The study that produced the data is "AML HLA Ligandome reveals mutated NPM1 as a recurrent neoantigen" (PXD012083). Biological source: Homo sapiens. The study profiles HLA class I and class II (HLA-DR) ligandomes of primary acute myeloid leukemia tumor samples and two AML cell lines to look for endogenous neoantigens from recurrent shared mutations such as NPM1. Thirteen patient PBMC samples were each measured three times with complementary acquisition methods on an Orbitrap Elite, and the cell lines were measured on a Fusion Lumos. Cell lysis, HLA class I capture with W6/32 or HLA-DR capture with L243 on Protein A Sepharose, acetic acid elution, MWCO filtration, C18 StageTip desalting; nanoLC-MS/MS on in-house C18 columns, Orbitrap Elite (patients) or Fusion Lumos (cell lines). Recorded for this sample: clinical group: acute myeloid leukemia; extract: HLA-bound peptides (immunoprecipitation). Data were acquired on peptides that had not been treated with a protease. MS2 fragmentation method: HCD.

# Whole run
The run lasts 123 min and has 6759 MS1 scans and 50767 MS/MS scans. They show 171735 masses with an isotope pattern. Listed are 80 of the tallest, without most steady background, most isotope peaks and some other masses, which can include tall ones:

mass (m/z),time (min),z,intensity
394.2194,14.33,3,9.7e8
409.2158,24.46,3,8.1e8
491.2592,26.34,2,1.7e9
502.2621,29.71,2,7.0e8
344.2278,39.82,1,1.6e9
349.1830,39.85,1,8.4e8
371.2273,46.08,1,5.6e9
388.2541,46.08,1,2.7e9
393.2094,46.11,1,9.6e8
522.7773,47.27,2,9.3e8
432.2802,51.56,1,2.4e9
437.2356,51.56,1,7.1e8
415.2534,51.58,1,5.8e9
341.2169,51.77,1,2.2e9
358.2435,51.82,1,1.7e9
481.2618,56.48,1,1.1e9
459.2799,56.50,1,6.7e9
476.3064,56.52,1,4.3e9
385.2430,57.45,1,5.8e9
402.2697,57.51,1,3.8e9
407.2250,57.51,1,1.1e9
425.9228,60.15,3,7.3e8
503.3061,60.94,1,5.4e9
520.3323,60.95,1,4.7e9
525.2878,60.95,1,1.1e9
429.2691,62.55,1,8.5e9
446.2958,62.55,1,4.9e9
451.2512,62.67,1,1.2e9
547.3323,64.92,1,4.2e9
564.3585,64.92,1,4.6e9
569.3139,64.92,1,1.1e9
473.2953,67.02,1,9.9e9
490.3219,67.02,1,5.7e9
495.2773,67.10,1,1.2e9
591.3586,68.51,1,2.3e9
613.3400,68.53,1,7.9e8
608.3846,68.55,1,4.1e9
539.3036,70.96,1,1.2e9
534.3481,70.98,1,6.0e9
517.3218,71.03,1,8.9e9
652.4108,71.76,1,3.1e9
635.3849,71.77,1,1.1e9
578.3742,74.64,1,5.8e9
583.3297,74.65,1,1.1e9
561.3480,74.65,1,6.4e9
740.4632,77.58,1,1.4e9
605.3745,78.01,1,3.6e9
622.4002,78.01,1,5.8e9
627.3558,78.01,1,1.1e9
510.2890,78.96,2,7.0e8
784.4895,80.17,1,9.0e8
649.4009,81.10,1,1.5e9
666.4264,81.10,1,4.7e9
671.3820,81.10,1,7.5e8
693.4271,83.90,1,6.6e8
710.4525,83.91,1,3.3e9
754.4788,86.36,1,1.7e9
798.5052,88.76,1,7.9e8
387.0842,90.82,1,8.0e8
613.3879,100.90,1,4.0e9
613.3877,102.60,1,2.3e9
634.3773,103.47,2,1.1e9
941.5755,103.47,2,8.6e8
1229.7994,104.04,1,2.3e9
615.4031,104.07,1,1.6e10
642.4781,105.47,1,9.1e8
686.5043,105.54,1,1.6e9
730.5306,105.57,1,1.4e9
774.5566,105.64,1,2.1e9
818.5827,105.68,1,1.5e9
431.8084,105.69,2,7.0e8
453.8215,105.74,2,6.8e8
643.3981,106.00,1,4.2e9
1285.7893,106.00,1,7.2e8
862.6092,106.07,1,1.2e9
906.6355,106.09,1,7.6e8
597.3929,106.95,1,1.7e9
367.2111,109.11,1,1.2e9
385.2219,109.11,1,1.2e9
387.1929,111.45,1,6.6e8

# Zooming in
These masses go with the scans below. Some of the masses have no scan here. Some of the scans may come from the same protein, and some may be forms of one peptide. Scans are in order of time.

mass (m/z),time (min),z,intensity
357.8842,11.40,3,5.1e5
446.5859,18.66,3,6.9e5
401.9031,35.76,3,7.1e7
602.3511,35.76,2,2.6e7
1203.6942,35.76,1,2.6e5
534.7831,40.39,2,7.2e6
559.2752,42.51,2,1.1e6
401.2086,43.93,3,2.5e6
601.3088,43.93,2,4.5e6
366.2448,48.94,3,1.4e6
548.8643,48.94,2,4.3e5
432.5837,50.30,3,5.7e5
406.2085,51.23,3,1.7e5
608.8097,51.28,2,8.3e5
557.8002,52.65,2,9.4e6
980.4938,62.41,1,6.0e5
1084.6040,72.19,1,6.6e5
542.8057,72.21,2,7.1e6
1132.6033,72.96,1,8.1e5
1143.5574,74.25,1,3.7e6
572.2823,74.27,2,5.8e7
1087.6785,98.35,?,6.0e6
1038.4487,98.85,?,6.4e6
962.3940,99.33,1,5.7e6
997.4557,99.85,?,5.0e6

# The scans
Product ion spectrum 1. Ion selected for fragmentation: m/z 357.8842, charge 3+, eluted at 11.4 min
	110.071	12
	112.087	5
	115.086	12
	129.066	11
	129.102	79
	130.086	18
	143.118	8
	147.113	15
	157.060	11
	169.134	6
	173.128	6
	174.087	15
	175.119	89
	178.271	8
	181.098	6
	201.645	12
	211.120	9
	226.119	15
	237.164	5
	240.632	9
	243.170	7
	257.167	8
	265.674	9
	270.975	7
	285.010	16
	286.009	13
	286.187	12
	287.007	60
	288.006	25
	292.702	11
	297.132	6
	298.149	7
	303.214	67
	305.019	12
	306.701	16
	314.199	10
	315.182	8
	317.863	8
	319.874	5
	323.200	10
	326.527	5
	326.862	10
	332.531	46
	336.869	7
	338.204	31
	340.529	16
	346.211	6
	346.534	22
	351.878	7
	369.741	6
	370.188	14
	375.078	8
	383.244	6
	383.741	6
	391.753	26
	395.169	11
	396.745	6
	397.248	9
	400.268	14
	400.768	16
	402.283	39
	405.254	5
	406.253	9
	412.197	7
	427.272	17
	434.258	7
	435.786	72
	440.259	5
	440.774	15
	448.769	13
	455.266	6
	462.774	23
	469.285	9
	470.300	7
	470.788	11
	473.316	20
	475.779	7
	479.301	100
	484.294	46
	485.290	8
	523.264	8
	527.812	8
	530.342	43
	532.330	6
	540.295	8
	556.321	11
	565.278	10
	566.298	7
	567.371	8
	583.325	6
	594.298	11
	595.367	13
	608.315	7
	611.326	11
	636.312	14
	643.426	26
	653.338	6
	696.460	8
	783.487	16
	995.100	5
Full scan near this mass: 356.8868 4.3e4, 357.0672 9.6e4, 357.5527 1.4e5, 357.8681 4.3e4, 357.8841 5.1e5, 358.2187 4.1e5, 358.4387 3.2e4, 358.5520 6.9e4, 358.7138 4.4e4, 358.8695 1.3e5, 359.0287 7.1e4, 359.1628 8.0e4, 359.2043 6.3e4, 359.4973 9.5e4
Sequence: NSARIGAVKR (firm)
From: Lysine-specific demethylase 3A (KDM3A, Q9Y4C1)
Peaks accounted for:
m/z 112.09: imm(R-NH3)
m/z 174.09: a2+
m/z 175.12: y1+
m/z 201.65: y3++
m/z 237.16: y4++
m/z 265.67: y5++
m/z 286.19: y2-NH3+
m/z 303.21: y2+
m/z 351.88: precursor-H2O+++
m/z 391.75: y7-NH3++
m/z 400.27: y7++
m/z 402.28: y3+
m/z 412.20: b4-NH3+
m/z 427.27: y8-NH3++
m/z 435.79: y8++
m/z 440.26: b9-H2O++
m/z 470.30: y9-H2O++
m/z 470.79: y9-NH3++
m/z 473.32: y4+
m/z 479.30: y9++
m/z 530.34: y5+
m/z 643.43: y6+
m/z 653.34: b7-NH3+

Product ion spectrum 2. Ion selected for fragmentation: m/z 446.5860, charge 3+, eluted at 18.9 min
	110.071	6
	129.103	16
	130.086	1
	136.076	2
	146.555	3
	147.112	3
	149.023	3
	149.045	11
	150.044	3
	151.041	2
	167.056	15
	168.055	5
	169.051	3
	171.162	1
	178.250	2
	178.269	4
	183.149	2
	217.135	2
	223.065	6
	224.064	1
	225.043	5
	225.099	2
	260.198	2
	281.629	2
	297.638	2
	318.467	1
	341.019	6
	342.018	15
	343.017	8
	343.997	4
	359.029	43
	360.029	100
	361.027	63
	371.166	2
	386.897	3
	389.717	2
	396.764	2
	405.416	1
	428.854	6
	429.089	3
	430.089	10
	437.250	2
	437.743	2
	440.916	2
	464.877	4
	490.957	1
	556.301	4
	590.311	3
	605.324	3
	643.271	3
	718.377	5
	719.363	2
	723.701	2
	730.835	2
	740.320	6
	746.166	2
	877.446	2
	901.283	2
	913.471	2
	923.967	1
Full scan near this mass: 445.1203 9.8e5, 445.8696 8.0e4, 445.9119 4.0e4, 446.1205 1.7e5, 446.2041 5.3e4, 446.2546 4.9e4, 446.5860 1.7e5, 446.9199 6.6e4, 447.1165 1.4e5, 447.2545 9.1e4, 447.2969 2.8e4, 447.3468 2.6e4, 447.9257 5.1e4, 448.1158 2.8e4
Sequence: KVYTKGAGSGELK (fair)
From: Filamin-A (FLNA, P21333), if the peptide is right
Peaks accounted for:
m/z 129.10: y1-H2O+
m/z 130.09: y1-NH3+
m/z 136.08: imm(Y)
m/z 147.11: y1+
m/z 260.20: y2+
m/z 437.74: b9-H2O++
m/z 440.92: precursor-NH3+++
m/z 590.31: y6+
m/z 605.32: y12++
m/z 718.38: y8+

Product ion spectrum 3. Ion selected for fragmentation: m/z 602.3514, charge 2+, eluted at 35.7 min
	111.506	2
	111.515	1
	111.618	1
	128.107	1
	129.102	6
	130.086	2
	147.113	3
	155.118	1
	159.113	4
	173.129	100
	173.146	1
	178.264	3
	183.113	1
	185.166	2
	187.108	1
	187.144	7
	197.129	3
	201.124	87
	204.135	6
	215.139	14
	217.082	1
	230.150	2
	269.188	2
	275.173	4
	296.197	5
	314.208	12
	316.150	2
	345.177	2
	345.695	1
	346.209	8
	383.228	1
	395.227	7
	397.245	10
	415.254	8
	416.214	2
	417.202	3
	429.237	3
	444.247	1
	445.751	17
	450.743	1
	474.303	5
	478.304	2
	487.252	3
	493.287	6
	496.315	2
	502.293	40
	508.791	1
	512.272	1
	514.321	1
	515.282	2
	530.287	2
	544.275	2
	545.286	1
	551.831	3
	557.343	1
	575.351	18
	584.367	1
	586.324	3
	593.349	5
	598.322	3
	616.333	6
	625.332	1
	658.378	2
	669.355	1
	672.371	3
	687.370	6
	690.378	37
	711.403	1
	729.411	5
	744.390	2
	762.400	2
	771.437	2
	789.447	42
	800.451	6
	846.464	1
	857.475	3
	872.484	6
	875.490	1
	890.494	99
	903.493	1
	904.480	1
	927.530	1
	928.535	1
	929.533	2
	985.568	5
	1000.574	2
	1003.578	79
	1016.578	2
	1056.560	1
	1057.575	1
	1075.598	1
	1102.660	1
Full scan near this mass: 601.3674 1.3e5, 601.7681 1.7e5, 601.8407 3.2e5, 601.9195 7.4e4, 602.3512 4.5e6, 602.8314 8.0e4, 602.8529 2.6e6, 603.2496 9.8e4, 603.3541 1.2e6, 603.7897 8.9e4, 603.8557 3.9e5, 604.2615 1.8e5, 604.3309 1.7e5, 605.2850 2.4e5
Sequence: TVITVDTKAAGK (firm)
From: Filamin-A (FLNA, P21333)
Peaks accounted for:
m/z 129.10: y1-H2O+
m/z 130.09: y1-NH3+
m/z 147.11: y1+
m/z 173.13: a2+
m/z 183.11: b2-H2O+
m/z 187.11: y2-NH3+
m/z 187.14: int. IT-CO
m/z 197.13: int. IT-H2O
m/z 201.12: b2+
m/z 204.14: y2+
m/z 215.14: int. IT
m/z 217.08: int. DT
m/z 230.15: int. TK
m/z 275.17: y3+
m/z 296.20: b3-H2O+
m/z 314.21: b3+
m/z 316.15: int. TVD
m/z 345.18: int. DTK
m/z 345.70: y7++
m/z 346.21: y4+
m/z 395.23: y8++
m/z 397.25: b4-H2O+
m/z 415.25: b4+
m/z 416.21: int. DTKA
m/z 429.24: int. ITVD
m/z 444.25: int. VDTK
m/z 445.75: y9++
m/z 474.30: y5+
m/z 493.29: y10-H2O++
m/z 496.32: b5-H2O+
m/z 502.29: y10++
m/z 514.32: b5+
m/z 551.83: y11++
m/z 557.34: y6-H2O+
m/z 575.35: y6+
m/z 593.35: precursor-H2O++
m/z 672.37: y7-H2O+
m/z 690.38: y7+
m/z 771.44: y8-H2O+
m/z 789.45: y8+
m/z 872.48: y9-H2O+
m/z 890.49: y9+
m/z 929.53: b9+
m/z 985.57: y10-H2O+
m/z 1000.57: b10+
m/z 1003.58: y10+

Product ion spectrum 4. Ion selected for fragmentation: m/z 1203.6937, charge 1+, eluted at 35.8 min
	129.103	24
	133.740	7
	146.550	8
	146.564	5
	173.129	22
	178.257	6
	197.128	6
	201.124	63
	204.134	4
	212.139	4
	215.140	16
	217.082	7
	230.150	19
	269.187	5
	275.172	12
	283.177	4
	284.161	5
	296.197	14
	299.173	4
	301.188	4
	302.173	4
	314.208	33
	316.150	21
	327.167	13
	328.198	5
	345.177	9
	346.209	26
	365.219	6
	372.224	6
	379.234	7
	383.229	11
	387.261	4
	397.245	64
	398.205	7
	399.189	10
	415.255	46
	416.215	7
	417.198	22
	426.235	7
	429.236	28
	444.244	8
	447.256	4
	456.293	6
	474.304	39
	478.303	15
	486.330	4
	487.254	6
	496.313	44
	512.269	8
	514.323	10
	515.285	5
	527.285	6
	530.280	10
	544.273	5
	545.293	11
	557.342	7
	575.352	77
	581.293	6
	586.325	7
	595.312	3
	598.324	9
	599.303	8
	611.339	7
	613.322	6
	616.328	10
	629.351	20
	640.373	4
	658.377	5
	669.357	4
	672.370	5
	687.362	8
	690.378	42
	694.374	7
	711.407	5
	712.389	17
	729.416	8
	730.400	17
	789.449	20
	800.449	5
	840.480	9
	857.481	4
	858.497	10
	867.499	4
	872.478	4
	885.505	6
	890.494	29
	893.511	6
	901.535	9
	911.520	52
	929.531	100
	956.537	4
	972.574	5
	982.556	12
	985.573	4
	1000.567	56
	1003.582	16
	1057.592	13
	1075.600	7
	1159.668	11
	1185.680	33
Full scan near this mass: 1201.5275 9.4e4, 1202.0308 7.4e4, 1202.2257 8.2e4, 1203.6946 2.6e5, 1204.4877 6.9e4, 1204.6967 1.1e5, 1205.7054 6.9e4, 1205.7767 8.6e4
The same neutral mass as scan 3, at another charge and at about the same time. The peaks in common include that scan's y3+, y4+, y5+, y6+, y7+, y8+, y9+ and y10+.
Sequence: TVITVDTKAAGK (firm)
From: Filamin-A (FLNA, P21333)
Peaks accounted for:
m/z 129.10: y1-H2O+
m/z 173.13: a2+
m/z 197.13: int. IT-H2O
m/z 201.12: b2+
m/z 204.13: y2+
m/z 212.14: int. TK-H2O
m/z 215.14: int. IT
m/z 217.08: int. DT
m/z 230.15: int. TK
m/z 275.17: y3+
m/z 283.18: int. TKA-H2O
m/z 301.19: int. TKA
m/z 314.21: b3+
m/z 316.15: int. TVD
m/z 327.17: int. DTK-H2O
m/z 328.20: y4-H2O+
m/z 345.18: int. DTK
m/z 346.21: y4+
m/z 372.22: int. TKAA
m/z 387.26: a4+
m/z 415.26: b4+
m/z 416.22: int. DTKA
m/z 417.20: int. TVDT
m/z 429.24: int. ITVD
m/z 444.24: int. VDTK
m/z 474.30: y5+
m/z 486.33: a5+
m/z 514.32: b5+
m/z 557.34: y6-H2O+
m/z 575.35: y6+
m/z 611.34: b6-H2O+
m/z 629.35: b6+
m/z 672.37: y7-H2O+
m/z 690.38: y7+
m/z 712.39: b7-H2O+
m/z 730.40: b7+
m/z 789.45: y8+
m/z 840.48: b8-H2O+
m/z 858.50: b8+
m/z 872.48: y9-H2O+
m/z 890.49: y9+
m/z 901.54: a9+
m/z 911.52: b9-H2O+
m/z 929.53: b9+
m/z 972.57: a10+
m/z 982.56: b10-H2O+
m/z 985.57: y10-H2O+
m/z 1000.57: b10+
m/z 1003.58: y10+
m/z 1057.59: b11+
m/z 1185.68: precursor-H2O+

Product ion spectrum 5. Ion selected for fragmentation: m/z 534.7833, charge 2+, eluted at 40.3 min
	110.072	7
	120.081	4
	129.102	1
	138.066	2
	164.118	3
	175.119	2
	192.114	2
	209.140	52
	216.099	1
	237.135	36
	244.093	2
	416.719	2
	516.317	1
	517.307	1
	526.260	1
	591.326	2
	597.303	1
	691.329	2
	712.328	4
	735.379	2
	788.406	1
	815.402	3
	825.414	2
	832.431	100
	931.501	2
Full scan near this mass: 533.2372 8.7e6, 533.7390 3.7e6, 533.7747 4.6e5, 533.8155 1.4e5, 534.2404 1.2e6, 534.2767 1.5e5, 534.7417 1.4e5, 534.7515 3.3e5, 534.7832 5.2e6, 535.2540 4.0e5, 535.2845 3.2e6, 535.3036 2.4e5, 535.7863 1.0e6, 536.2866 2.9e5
Sequence: HVPGSPFTAR (firm)
From: Filamin-A (FLNA, P21333)
Peaks accounted for:
m/z 110.07: imm(H)
m/z 120.08: imm(F)
m/z 175.12: y1+
m/z 209.14: a2+
m/z 237.14: b2+
m/z 416.72: y8++
m/z 591.33: y5+
m/z 735.38: y7+
m/z 815.40: y8-NH3+
m/z 832.43: y8+
m/z 931.50: y9+

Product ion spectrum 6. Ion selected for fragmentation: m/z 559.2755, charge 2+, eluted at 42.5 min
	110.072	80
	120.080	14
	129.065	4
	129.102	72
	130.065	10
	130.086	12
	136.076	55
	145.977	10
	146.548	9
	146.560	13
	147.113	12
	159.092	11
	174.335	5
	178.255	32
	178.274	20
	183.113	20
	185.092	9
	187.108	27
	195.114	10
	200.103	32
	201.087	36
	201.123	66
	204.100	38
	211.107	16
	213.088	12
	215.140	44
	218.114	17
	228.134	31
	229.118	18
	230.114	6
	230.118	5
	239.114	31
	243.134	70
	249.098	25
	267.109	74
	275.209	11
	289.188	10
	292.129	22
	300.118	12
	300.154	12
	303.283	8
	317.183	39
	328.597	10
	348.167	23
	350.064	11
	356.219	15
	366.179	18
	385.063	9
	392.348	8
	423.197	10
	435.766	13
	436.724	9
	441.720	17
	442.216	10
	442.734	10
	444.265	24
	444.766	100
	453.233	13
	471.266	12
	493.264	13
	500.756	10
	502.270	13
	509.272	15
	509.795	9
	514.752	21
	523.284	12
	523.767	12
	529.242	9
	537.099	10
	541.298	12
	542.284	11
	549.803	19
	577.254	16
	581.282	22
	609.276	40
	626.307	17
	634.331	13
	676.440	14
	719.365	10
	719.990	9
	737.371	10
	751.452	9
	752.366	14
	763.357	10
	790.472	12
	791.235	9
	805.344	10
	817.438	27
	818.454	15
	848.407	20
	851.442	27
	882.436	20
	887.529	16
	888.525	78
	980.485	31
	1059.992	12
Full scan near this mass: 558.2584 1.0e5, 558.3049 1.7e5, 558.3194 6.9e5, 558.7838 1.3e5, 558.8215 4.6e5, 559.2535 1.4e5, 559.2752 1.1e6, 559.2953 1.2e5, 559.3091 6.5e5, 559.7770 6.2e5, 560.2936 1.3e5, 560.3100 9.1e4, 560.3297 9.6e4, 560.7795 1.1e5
Sequence: HEVGWKYQA (firm)
From: Large ribosomal subunit protein uL13 (RPL13A, P40429)
Peaks accounted for:
m/z 110.07: imm(H)
m/z 136.08: imm(Y)
m/z 159.09: imm(W)
m/z 200.10: y2-H2O+
m/z 201.09: y2-NH3+
m/z 218.11: y2+
m/z 239.11: a2+
m/z 249.10: b2-H2O+
m/z 267.11: b2+
m/z 348.17: b3-H2O+
m/z 366.18: b3+
m/z 423.20: b4+
m/z 441.72: b7-H2O++
m/z 442.22: b7-NH3++
m/z 509.27: y4+
m/z 514.75: b8++
m/z 581.28: a5+
m/z 609.28: b5+
m/z 719.37: b6-H2O+
m/z 737.37: b6+
m/z 752.37: y6+
m/z 851.44: y7+
m/z 882.44: b7-H2O+
m/z 980.49: y8+

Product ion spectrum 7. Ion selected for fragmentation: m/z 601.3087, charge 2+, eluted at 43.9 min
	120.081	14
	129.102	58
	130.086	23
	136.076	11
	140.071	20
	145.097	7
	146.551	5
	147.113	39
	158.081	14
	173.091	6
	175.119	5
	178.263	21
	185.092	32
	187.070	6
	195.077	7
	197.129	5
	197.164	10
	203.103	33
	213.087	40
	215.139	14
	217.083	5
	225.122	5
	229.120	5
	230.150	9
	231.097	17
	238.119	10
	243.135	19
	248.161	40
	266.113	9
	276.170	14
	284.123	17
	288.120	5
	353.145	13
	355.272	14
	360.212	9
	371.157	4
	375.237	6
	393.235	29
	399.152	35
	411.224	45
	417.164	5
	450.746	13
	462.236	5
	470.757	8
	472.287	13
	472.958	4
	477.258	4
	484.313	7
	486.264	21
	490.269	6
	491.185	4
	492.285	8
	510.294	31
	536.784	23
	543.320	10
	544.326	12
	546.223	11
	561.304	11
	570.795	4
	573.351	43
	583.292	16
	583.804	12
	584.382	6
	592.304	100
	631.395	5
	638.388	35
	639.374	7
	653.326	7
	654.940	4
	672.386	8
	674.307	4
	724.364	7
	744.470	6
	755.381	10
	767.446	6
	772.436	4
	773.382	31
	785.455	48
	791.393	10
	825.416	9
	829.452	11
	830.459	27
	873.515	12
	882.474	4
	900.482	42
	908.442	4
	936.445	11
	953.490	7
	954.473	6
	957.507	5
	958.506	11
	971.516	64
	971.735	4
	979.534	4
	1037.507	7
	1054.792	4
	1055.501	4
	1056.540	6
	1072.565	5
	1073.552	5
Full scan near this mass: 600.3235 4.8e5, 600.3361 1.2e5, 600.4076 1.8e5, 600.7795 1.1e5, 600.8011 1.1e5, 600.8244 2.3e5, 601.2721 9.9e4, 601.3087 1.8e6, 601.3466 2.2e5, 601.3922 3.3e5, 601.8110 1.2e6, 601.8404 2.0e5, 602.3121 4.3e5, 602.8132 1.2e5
Sequence: ETADFKVYTK (firm)
From: Filamin-A (FLNA, P21333)
Peaks accounted for:
m/z 120.08: imm(F)
m/z 129.10: y1-H2O+
m/z 130.09: y1-NH3+
m/z 136.08: imm(Y)
m/z 145.10: int. TA-CO
m/z 147.11: y1+
m/z 173.09: int. TA
m/z 187.07: int. AD
m/z 203.10: a2+
m/z 213.09: b2-H2O+
m/z 230.15: y2-H2O+
m/z 231.10: b2+
m/z 248.16: y2+
m/z 276.17: int. FK
m/z 284.12: b3-H2O+
m/z 288.12: int. TAD
m/z 375.24: int. FKV
m/z 393.24: y6++
m/z 399.15: b4-H2O+
m/z 411.22: y3+
m/z 417.16: b4+
m/z 450.75: y7++
m/z 462.24: int. ADFK
m/z 477.26: y8-H2O++
m/z 486.26: y8++
m/z 490.27: int. DFKV
m/z 492.29: y4-H2O+
m/z 510.29: y4+
m/z 536.78: y9++
m/z 546.22: b5-H2O+
m/z 592.30: precursor-H2O++
m/z 638.39: y5+
m/z 674.31: b6-H2O+
m/z 767.45: y6-H2O+
m/z 773.38: b7-H2O+
m/z 785.46: y6+
m/z 791.39: b7+
m/z 882.47: y7-H2O+
m/z 900.48: y7+
m/z 936.45: b8-H2O+
m/z 954.47: b8+
m/z 971.52: y8+
m/z 1037.51: b9-H2O+
m/z 1055.50: b9+
m/z 1072.57: y9+

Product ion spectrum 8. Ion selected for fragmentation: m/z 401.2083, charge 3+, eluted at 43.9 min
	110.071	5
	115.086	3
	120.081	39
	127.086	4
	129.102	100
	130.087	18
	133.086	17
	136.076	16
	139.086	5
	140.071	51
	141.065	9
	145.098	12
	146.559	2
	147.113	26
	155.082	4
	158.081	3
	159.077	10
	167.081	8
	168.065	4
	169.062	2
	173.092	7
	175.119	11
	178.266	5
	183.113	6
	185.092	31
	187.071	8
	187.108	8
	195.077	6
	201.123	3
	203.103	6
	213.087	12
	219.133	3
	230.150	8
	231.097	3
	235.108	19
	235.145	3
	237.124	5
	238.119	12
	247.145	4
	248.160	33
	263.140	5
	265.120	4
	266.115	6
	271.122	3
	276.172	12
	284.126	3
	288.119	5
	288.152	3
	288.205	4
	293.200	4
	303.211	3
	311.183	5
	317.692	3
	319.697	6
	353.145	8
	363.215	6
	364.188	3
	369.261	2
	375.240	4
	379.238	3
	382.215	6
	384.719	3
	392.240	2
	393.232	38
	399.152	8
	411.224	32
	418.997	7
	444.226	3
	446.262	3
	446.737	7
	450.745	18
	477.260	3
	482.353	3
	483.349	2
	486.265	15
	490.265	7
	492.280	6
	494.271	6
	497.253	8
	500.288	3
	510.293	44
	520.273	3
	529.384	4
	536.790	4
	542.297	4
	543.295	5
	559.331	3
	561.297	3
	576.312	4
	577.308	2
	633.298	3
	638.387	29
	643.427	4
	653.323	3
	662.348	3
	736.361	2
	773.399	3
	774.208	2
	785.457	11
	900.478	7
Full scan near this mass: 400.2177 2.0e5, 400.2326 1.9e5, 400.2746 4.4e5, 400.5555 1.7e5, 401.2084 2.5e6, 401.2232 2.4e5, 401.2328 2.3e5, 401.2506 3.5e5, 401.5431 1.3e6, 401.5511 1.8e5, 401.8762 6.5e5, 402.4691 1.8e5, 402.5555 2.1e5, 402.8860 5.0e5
Same neutral mass as scan 7, at another charge and at about the same time. Recurring here: scan 7's y4+, y5+, y6+, y6++, y7+, y7++, y8++ and y9++.
Sequence: ETADFKVYTK (firm)
From: Filamin-A (FLNA, P21333)
Peaks accounted for:
m/z 120.08: imm(F)
m/z 129.10: y1-H2O+
m/z 130.09: y1-NH3+
m/z 136.08: imm(Y)
m/z 145.10: int. TA-CO
m/z 147.11: y1+
m/z 155.08: int. TA-H2O
m/z 159.08: int. AD-CO
m/z 173.09: int. TA
m/z 187.07: int. AD
m/z 203.10: a2+
m/z 213.09: b2-H2O+
m/z 230.15: y2-H2O+
m/z 231.10: b2+
m/z 235.15: int. VY-CO
m/z 237.12: int. YT-CO
m/z 248.16: y2+
m/z 263.14: int. VY
m/z 265.12: int. YT
m/z 276.17: int. FK
m/z 284.13: b3-H2O+
m/z 288.12: int. TAD
m/z 311.18: y5-NH3++
m/z 319.70: y5++
m/z 364.19: int. VYT
m/z 375.24: int. FKV
m/z 384.72: y6-NH3++
m/z 393.23: y6++
m/z 399.15: b4-H2O+
m/z 411.22: y3+
m/z 450.75: y7++
m/z 477.26: y8-H2O++
m/z 486.27: y8++
m/z 490.27: int. DFKV
m/z 492.28: y4-H2O+
m/z 510.29: y4+
m/z 536.79: y9++
m/z 638.39: y5+
m/z 785.46: y6+
m/z 900.48: y7+

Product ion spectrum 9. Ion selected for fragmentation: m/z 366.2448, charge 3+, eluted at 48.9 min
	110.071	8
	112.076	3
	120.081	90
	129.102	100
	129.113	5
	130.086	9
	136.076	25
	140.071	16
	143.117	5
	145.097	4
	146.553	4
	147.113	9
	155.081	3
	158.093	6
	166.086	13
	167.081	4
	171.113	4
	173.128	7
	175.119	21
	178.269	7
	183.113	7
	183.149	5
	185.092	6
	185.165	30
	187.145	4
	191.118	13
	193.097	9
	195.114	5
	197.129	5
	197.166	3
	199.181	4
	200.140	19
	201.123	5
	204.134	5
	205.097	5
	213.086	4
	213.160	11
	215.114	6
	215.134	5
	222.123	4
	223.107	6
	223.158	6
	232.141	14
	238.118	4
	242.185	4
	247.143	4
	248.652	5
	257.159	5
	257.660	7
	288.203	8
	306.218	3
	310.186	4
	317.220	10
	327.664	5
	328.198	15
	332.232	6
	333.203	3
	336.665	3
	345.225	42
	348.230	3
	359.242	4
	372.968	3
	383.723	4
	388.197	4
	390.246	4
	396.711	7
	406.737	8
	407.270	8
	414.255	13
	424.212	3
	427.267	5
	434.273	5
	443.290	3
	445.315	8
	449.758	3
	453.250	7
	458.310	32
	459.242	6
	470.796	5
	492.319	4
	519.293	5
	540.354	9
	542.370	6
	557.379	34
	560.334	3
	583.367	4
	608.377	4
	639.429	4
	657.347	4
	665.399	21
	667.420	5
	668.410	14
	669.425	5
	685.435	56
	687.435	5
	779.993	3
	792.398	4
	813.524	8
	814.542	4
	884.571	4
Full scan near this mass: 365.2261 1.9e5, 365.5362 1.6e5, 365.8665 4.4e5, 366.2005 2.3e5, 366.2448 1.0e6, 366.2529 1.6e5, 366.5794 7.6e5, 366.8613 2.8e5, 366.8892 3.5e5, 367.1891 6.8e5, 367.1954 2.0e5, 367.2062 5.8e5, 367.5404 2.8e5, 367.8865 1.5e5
Sequence: IVAKQVLLGR (firm)
From: Large ribosomal subunit protein uL13 (RPL13A, P40429)
Peaks accounted for:
m/z 129.11: imm(R)
m/z 158.09: y1-NH3+
m/z 175.12: y1+
m/z 185.17: a2+
m/z 213.16: b2+
m/z 215.11: y2-NH3+
m/z 232.14: y2+
m/z 328.20: y3-NH3+
m/z 345.23: y3+
m/z 407.27: y7++
m/z 427.27: int. VAKQ
m/z 434.27: y8-NH3++
m/z 458.31: y4+
m/z 492.32: y9++
m/z 540.35: b5+
m/z 557.38: y5+
m/z 639.43: b6+
m/z 668.41: y6-NH3+
m/z 685.44: y6+
m/z 813.52: y7+
m/z 884.57: y8+

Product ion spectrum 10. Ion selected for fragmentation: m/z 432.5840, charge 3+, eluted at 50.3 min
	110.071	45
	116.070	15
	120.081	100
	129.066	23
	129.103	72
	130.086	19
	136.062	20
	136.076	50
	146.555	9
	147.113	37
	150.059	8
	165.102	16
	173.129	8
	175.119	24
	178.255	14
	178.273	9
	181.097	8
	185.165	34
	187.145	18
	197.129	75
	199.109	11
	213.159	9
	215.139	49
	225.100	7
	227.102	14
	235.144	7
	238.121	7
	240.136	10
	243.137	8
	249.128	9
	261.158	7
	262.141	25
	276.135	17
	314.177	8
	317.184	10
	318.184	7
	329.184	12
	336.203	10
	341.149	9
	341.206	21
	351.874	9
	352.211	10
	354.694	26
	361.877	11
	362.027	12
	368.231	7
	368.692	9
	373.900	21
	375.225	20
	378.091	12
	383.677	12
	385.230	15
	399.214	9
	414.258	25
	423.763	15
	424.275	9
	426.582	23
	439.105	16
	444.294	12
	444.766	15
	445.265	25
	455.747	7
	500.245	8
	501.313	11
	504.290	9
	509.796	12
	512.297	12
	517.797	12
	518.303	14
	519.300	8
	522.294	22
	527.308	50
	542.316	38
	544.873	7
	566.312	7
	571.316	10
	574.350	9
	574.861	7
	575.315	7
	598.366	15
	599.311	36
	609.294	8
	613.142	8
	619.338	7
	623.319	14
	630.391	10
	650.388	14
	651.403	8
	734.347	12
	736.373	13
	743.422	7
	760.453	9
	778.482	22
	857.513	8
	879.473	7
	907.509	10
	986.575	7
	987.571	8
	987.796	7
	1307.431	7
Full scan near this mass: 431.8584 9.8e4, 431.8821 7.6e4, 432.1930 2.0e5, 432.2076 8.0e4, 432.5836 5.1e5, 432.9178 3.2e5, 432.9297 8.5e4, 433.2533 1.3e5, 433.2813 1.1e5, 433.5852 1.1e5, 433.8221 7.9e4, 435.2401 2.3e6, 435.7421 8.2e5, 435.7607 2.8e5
Sequence: EIFQKKFLDK (firm)
From: Poly [ADP-ribose] polymerase 2 (PARP2, Q9UGN5)
Peaks accounted for:
m/z 120.08: imm(F)
m/z 129.10: y1-H2O+
m/z 130.09: y1-NH3+
m/z 147.11: y1+
m/z 215.14: a2+
m/z 243.14: b2+
m/z 262.14: y2+
m/z 317.18: y5-NH3++
m/z 351.87: y8+++
m/z 352.21: y8+++ M+1
m/z 375.23: y3+
m/z 426.58: precursor-H2O+++
m/z 444.77: y7-H2O++
m/z 445.27: y7-NH3++
m/z 500.25: b4-H2O+
m/z 518.30: y8-H2O++
m/z 522.29: y4+
m/z 527.31: y8++
m/z 566.31: b9-H2O++
m/z 575.32: b9++
m/z 650.39: y5+
m/z 778.48: y6+

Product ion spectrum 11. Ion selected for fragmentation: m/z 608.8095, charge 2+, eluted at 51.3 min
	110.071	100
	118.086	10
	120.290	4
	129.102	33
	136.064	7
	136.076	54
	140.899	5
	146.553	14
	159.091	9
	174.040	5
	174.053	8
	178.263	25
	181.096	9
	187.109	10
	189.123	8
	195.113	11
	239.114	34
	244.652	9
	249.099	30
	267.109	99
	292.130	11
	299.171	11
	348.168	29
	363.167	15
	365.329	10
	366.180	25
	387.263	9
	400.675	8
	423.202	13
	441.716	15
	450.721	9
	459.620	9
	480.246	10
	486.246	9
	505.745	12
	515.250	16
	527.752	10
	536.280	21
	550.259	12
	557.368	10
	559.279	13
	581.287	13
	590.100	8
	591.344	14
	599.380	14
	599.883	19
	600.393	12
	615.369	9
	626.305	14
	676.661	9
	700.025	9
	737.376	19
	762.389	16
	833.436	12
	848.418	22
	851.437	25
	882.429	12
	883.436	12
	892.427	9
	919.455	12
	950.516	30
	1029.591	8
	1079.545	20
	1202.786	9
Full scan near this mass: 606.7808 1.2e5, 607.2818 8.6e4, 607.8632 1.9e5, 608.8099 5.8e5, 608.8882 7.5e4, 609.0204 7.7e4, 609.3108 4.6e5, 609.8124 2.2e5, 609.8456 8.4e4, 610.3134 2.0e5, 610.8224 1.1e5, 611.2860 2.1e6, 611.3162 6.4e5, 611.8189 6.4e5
Relative to scan 6, this peptide measures about 99.07 Da heavier. Shared peaks include scan 6's b2+, b3+, b4+ and b6+. Shifted by that mass: that scan's y6+ to 851.44 (y7+ here), y7+ to 950.52 (y8+ here), y8+ to 1079.55 (y9+ here).
Sequence: HEVGWKYQAV (firm)
From: Large ribosomal subunit protein uL13 (RPL13A, P40429)
Peaks accounted for:
m/z 110.07: imm(H)
m/z 118.09: y1+
m/z 136.08: imm(Y)
m/z 159.09: imm(W)
m/z 189.12: y2+
m/z 239.11: a2+
m/z 249.10: b2-H2O+
m/z 267.11: b2+
m/z 292.13: int. YQ
m/z 299.17: y3-H2O+
m/z 348.17: b3-H2O+
m/z 363.17: int. YQA
m/z 366.18: b3+
m/z 423.20: b4+
m/z 441.72: b7-H2O++
m/z 450.72: b7++
m/z 480.25: y4+
m/z 505.75: b8-H2O++
m/z 550.26: b9++
m/z 737.38: b6+
m/z 851.44: y7+
m/z 882.43: b7-H2O+
m/z 883.44: b7-H2O+ M+1
m/z 950.52: y8+
m/z 1079.55: y9+

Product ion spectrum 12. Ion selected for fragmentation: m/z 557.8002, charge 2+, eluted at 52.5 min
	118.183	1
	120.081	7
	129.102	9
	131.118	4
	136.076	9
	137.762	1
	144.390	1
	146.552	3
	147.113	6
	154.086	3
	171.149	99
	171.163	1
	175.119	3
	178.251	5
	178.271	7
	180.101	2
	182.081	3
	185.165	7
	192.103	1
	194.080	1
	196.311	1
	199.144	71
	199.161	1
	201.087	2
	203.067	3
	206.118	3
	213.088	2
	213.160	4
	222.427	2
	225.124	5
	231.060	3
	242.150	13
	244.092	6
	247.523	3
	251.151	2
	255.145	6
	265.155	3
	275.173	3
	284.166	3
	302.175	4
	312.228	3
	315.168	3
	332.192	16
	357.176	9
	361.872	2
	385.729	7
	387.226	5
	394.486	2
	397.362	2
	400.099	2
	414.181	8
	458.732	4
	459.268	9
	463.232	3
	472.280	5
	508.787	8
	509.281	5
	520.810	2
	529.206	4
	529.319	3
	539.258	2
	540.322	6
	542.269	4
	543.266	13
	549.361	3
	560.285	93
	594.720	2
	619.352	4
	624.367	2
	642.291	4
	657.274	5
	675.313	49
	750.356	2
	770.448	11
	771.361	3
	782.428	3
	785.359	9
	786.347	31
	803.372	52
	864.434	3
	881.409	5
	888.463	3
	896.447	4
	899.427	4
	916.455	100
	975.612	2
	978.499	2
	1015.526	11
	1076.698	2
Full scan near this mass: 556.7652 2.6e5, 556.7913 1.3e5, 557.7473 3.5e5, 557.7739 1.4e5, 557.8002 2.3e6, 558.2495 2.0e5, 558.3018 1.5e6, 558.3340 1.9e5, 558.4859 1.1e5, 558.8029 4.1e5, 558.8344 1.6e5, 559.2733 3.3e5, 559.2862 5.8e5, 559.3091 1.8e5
Sequence: VVIQDPMGQK (firm)
From: Filamin-A (FLNA, P21333)
Peaks accounted for:
m/z 129.10: y1-H2O+
m/z 147.11: y1+
m/z 171.15: a2+
m/z 185.17: int. VI-CO
m/z 199.14: b2+
m/z 213.09: int. DP
m/z 213.16: int. VI
m/z 242.15: int. IQ
m/z 244.09: int. QD
m/z 275.17: y2+
m/z 312.23: b3+
m/z 315.17: y3-NH3+
m/z 332.19: y3+
m/z 357.18: int. IQD
m/z 414.18: int. PMGQ
m/z 458.73: y8++
m/z 463.23: y4+
m/z 560.29: y5+
m/z 675.31: y6+
m/z 785.36: y7-H2O+
m/z 786.35: y7-NH3+
m/z 803.37: y7+
m/z 899.43: y8-NH3+
m/z 916.46: y8+
m/z 1015.53: y9+

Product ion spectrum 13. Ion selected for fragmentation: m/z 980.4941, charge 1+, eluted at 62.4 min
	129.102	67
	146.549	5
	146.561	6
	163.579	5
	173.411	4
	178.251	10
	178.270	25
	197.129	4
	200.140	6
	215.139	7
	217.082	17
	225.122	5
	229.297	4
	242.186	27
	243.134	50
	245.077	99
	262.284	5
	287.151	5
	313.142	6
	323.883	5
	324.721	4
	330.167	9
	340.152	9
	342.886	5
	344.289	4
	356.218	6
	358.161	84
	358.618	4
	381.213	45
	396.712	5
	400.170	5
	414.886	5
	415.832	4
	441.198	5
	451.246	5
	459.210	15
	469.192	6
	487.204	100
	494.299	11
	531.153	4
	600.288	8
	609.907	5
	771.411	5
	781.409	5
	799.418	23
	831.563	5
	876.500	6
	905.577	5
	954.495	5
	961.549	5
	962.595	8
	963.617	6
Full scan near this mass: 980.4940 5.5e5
Sequence: DELEIKAY (firm)
From: Integrator complex subunit 11 (INTS11, Q5TA45)
Peaks accounted for:
m/z 200.14: int. KA
m/z 215.14: int. EL-CO
m/z 217.08: a2+
m/z 225.12: int. EL-H2O
m/z 242.19: int. IK
m/z 243.13: int. EL
m/z 245.08: b2+
m/z 330.17: a3+
m/z 356.22: int. LEI
m/z 358.16: b3+
m/z 381.21: y3+
m/z 459.21: a4+
m/z 469.19: b4-H2O+
m/z 487.20: b4+
m/z 494.30: y4+
m/z 600.29: b5+
m/z 781.41: b7-H2O+
m/z 799.42: b7+

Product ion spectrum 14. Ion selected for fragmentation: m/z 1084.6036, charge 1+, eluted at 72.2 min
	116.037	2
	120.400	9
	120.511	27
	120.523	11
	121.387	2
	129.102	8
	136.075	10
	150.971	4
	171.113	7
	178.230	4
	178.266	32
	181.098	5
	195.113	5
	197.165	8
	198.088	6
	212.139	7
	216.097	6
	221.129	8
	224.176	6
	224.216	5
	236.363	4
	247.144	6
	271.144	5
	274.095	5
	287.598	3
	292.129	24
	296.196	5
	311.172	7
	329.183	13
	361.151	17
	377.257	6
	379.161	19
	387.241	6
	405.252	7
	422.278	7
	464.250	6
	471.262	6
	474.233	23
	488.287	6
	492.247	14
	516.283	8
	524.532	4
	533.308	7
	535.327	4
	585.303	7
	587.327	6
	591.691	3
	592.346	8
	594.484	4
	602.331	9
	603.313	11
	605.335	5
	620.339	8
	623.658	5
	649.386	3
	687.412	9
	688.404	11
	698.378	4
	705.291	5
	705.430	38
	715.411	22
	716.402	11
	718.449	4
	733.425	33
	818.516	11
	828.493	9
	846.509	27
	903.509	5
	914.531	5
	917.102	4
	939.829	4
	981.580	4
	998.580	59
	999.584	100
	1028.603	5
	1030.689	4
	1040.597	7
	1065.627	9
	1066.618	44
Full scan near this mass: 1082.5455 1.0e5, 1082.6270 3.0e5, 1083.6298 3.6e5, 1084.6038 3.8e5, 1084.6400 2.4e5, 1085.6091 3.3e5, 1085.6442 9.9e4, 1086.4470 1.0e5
Sequence: KLYQSIIGY (firm)
From: Protein diaphanous homolog 3 (DIAPH3, Q9NSV4)
Peaks accounted for:
m/z 136.08: imm(Y)
m/z 377.26: a3+
m/z 405.25: b3+
m/z 516.28: b4-NH3+
m/z 533.31: b4+
m/z 592.35: a5+
m/z 602.33: b5-H2O+
m/z 603.31: b5-NH3+
m/z 620.34: b5+
m/z 705.43: a6+
m/z 715.41: b6-H2O+
m/z 716.40: b6-NH3+
m/z 733.43: b6+
m/z 818.52: a7+
m/z 828.49: b7-H2O+
m/z 846.51: b7+

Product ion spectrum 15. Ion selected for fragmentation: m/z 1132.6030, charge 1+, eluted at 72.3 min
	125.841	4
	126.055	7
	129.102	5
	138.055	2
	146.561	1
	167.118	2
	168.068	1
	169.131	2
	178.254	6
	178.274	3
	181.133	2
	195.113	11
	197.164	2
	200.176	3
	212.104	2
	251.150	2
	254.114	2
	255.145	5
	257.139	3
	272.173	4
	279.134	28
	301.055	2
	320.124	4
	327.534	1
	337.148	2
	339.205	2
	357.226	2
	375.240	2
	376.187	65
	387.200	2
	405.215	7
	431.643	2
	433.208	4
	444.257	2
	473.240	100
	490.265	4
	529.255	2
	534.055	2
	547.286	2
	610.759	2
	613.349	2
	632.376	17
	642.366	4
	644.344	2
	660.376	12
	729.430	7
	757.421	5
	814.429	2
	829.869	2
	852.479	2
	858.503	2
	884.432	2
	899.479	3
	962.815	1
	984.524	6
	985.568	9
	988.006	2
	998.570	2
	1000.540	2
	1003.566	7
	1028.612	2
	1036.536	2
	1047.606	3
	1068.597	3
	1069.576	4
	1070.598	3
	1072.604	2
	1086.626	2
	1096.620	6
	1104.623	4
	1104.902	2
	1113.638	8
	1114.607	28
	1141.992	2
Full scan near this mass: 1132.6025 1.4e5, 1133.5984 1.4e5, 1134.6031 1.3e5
Sequence: KVFDGIPPPY (firm)
From: Large ribosomal subunit protein uL13 (RPL13A, P40429) (or a close relative)
Peaks accounted for:
m/z 167.12: int. PP-CO
m/z 195.11: int. PP
m/z 200.18: a2+
m/z 279.13: y2+
m/z 320.12: int. FDG
m/z 375.24: b3+
m/z 376.19: y3+
m/z 433.21: int. FDGI
m/z 473.24: y4+
m/z 490.27: b4+
m/z 547.29: b5+
m/z 632.38: a6+
m/z 642.37: b6-H2O+
m/z 660.38: b6+
m/z 729.43: a7+
m/z 757.42: b7+
m/z 1114.61: precursor-H2O+

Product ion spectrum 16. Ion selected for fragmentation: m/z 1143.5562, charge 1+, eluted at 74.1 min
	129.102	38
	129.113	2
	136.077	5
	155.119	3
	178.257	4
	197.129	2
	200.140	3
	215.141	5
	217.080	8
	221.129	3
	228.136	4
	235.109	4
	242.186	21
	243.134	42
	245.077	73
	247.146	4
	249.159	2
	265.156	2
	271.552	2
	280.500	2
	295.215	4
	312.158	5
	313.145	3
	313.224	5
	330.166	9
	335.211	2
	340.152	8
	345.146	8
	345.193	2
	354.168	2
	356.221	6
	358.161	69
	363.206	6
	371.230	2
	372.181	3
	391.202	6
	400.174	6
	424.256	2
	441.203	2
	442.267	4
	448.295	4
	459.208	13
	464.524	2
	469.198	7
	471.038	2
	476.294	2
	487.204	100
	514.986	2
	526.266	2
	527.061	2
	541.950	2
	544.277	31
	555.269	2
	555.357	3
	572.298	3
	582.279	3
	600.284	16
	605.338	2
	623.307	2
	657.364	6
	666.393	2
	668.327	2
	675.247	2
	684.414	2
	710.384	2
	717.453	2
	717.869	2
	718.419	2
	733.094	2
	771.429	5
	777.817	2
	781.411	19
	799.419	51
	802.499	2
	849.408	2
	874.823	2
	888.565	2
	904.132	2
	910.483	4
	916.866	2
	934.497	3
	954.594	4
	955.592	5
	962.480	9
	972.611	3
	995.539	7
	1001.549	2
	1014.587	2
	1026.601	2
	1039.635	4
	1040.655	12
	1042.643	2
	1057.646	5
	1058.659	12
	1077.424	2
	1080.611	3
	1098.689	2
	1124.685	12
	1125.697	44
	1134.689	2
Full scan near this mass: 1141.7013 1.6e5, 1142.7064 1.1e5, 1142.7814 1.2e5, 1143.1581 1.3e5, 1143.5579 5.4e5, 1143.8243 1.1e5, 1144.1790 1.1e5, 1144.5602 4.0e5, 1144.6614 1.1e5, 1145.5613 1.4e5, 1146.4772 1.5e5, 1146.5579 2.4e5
Compared with scan 13, this peptide measures about 163.06 Da heavier. The peaks in common include scan 13's b2+, b3+, b4+, b5+ and b7+. Moved by the same mass: that scan's y3+ to 544.28 (y4+ here), y4+ to 657.36 (y5+ here).
Sequence: DELEIKAYY (firm)
From: Integrator complex subunit 11 (INTS11, Q5TA45)
Peaks accounted for:
m/z 136.08: imm(Y)
m/z 200.14: int. KA
m/z 215.14: int. EL-CO
m/z 217.08: a2+
m/z 235.11: int. AY
m/z 242.19: int. IK
m/z 243.13: int. EL
m/z 245.08: b2+
m/z 313.22: int. IKA
m/z 330.17: a3+
m/z 345.15: y2+
m/z 358.16: b3+
m/z 371.23: int. EIK
m/z 442.27: int. EIKA
m/z 459.21: a4+
m/z 469.20: b4-H2O+
m/z 487.20: b4+
m/z 526.27: y4-H2O+
m/z 544.28: y4+
m/z 582.28: b5-H2O+
m/z 600.28: b5+
m/z 657.36: y5+
m/z 771.43: a7+
m/z 781.41: b7-H2O+
m/z 799.42: b7+
m/z 962.48: b8+

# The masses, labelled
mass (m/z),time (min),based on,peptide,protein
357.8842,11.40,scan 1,NSARIGAVKR,KDM3A
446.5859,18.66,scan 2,KVYTKGAGSGELK (uncertain),"FLNA, if the peptide is right"
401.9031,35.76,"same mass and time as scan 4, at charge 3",TVITVDTKAAGK,FLNA
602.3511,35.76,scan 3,TVITVDTKAAGK,FLNA
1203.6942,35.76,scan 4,TVITVDTKAAGK,FLNA
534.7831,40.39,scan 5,HVPGSPFTAR,FLNA
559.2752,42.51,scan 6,HEVGWKYQA,RPL13A
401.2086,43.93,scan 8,ETADFKVYTK,FLNA
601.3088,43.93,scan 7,ETADFKVYTK,FLNA
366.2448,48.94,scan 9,IVAKQVLLGR,RPL13A
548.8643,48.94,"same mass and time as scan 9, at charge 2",IVAKQVLLGR,RPL13A
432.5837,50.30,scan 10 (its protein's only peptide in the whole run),EIFQKKFLDK,PARP2 (rests on one peptide)
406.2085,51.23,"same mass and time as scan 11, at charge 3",HEVGWKYQAV,RPL13A
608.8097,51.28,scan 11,HEVGWKYQAV,RPL13A
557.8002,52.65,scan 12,VVIQDPMGQK,FLNA
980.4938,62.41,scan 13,DELEIKAY,INTS11
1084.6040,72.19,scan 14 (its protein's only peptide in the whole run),KLYQSIIGY,DIAPH3 (rests on one peptide)
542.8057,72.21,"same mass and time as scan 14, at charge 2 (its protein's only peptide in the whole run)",KLYQSIIGY,DIAPH3 (rests on one peptide)
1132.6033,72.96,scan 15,KVFDGIPPPY,RPL13A (or a close relative)
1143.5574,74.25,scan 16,DELEIKAYY,INTS11
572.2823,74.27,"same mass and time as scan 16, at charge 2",DELEIKAYY,INTS11
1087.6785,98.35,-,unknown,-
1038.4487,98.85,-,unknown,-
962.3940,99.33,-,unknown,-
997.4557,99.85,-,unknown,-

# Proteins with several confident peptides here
- Scans 3, 4, 5, 7, 8 and 12: 4 peptides of Filamin-A (FLNA, P21333). These scans cover residues 418-427, 499-508, 1670-1681 and 1942-1951 of its 2647 residues. Scan 2 may belong here too.
- Scans 6, 9, 11 and 15: 4 peptides of Large ribosomal subunit protein uL13 (RPL13A, P40429). These scans cover residues 22-31, 103-112 and 143-152 of its 203 residues. 1 of the peptides could also come from a close relative.
- Scans 13 and 16: 2 peptides of Integrator complex subunit 11 (INTS11, Q5TA45). These scans cover residues 146-154 of its 600 residues.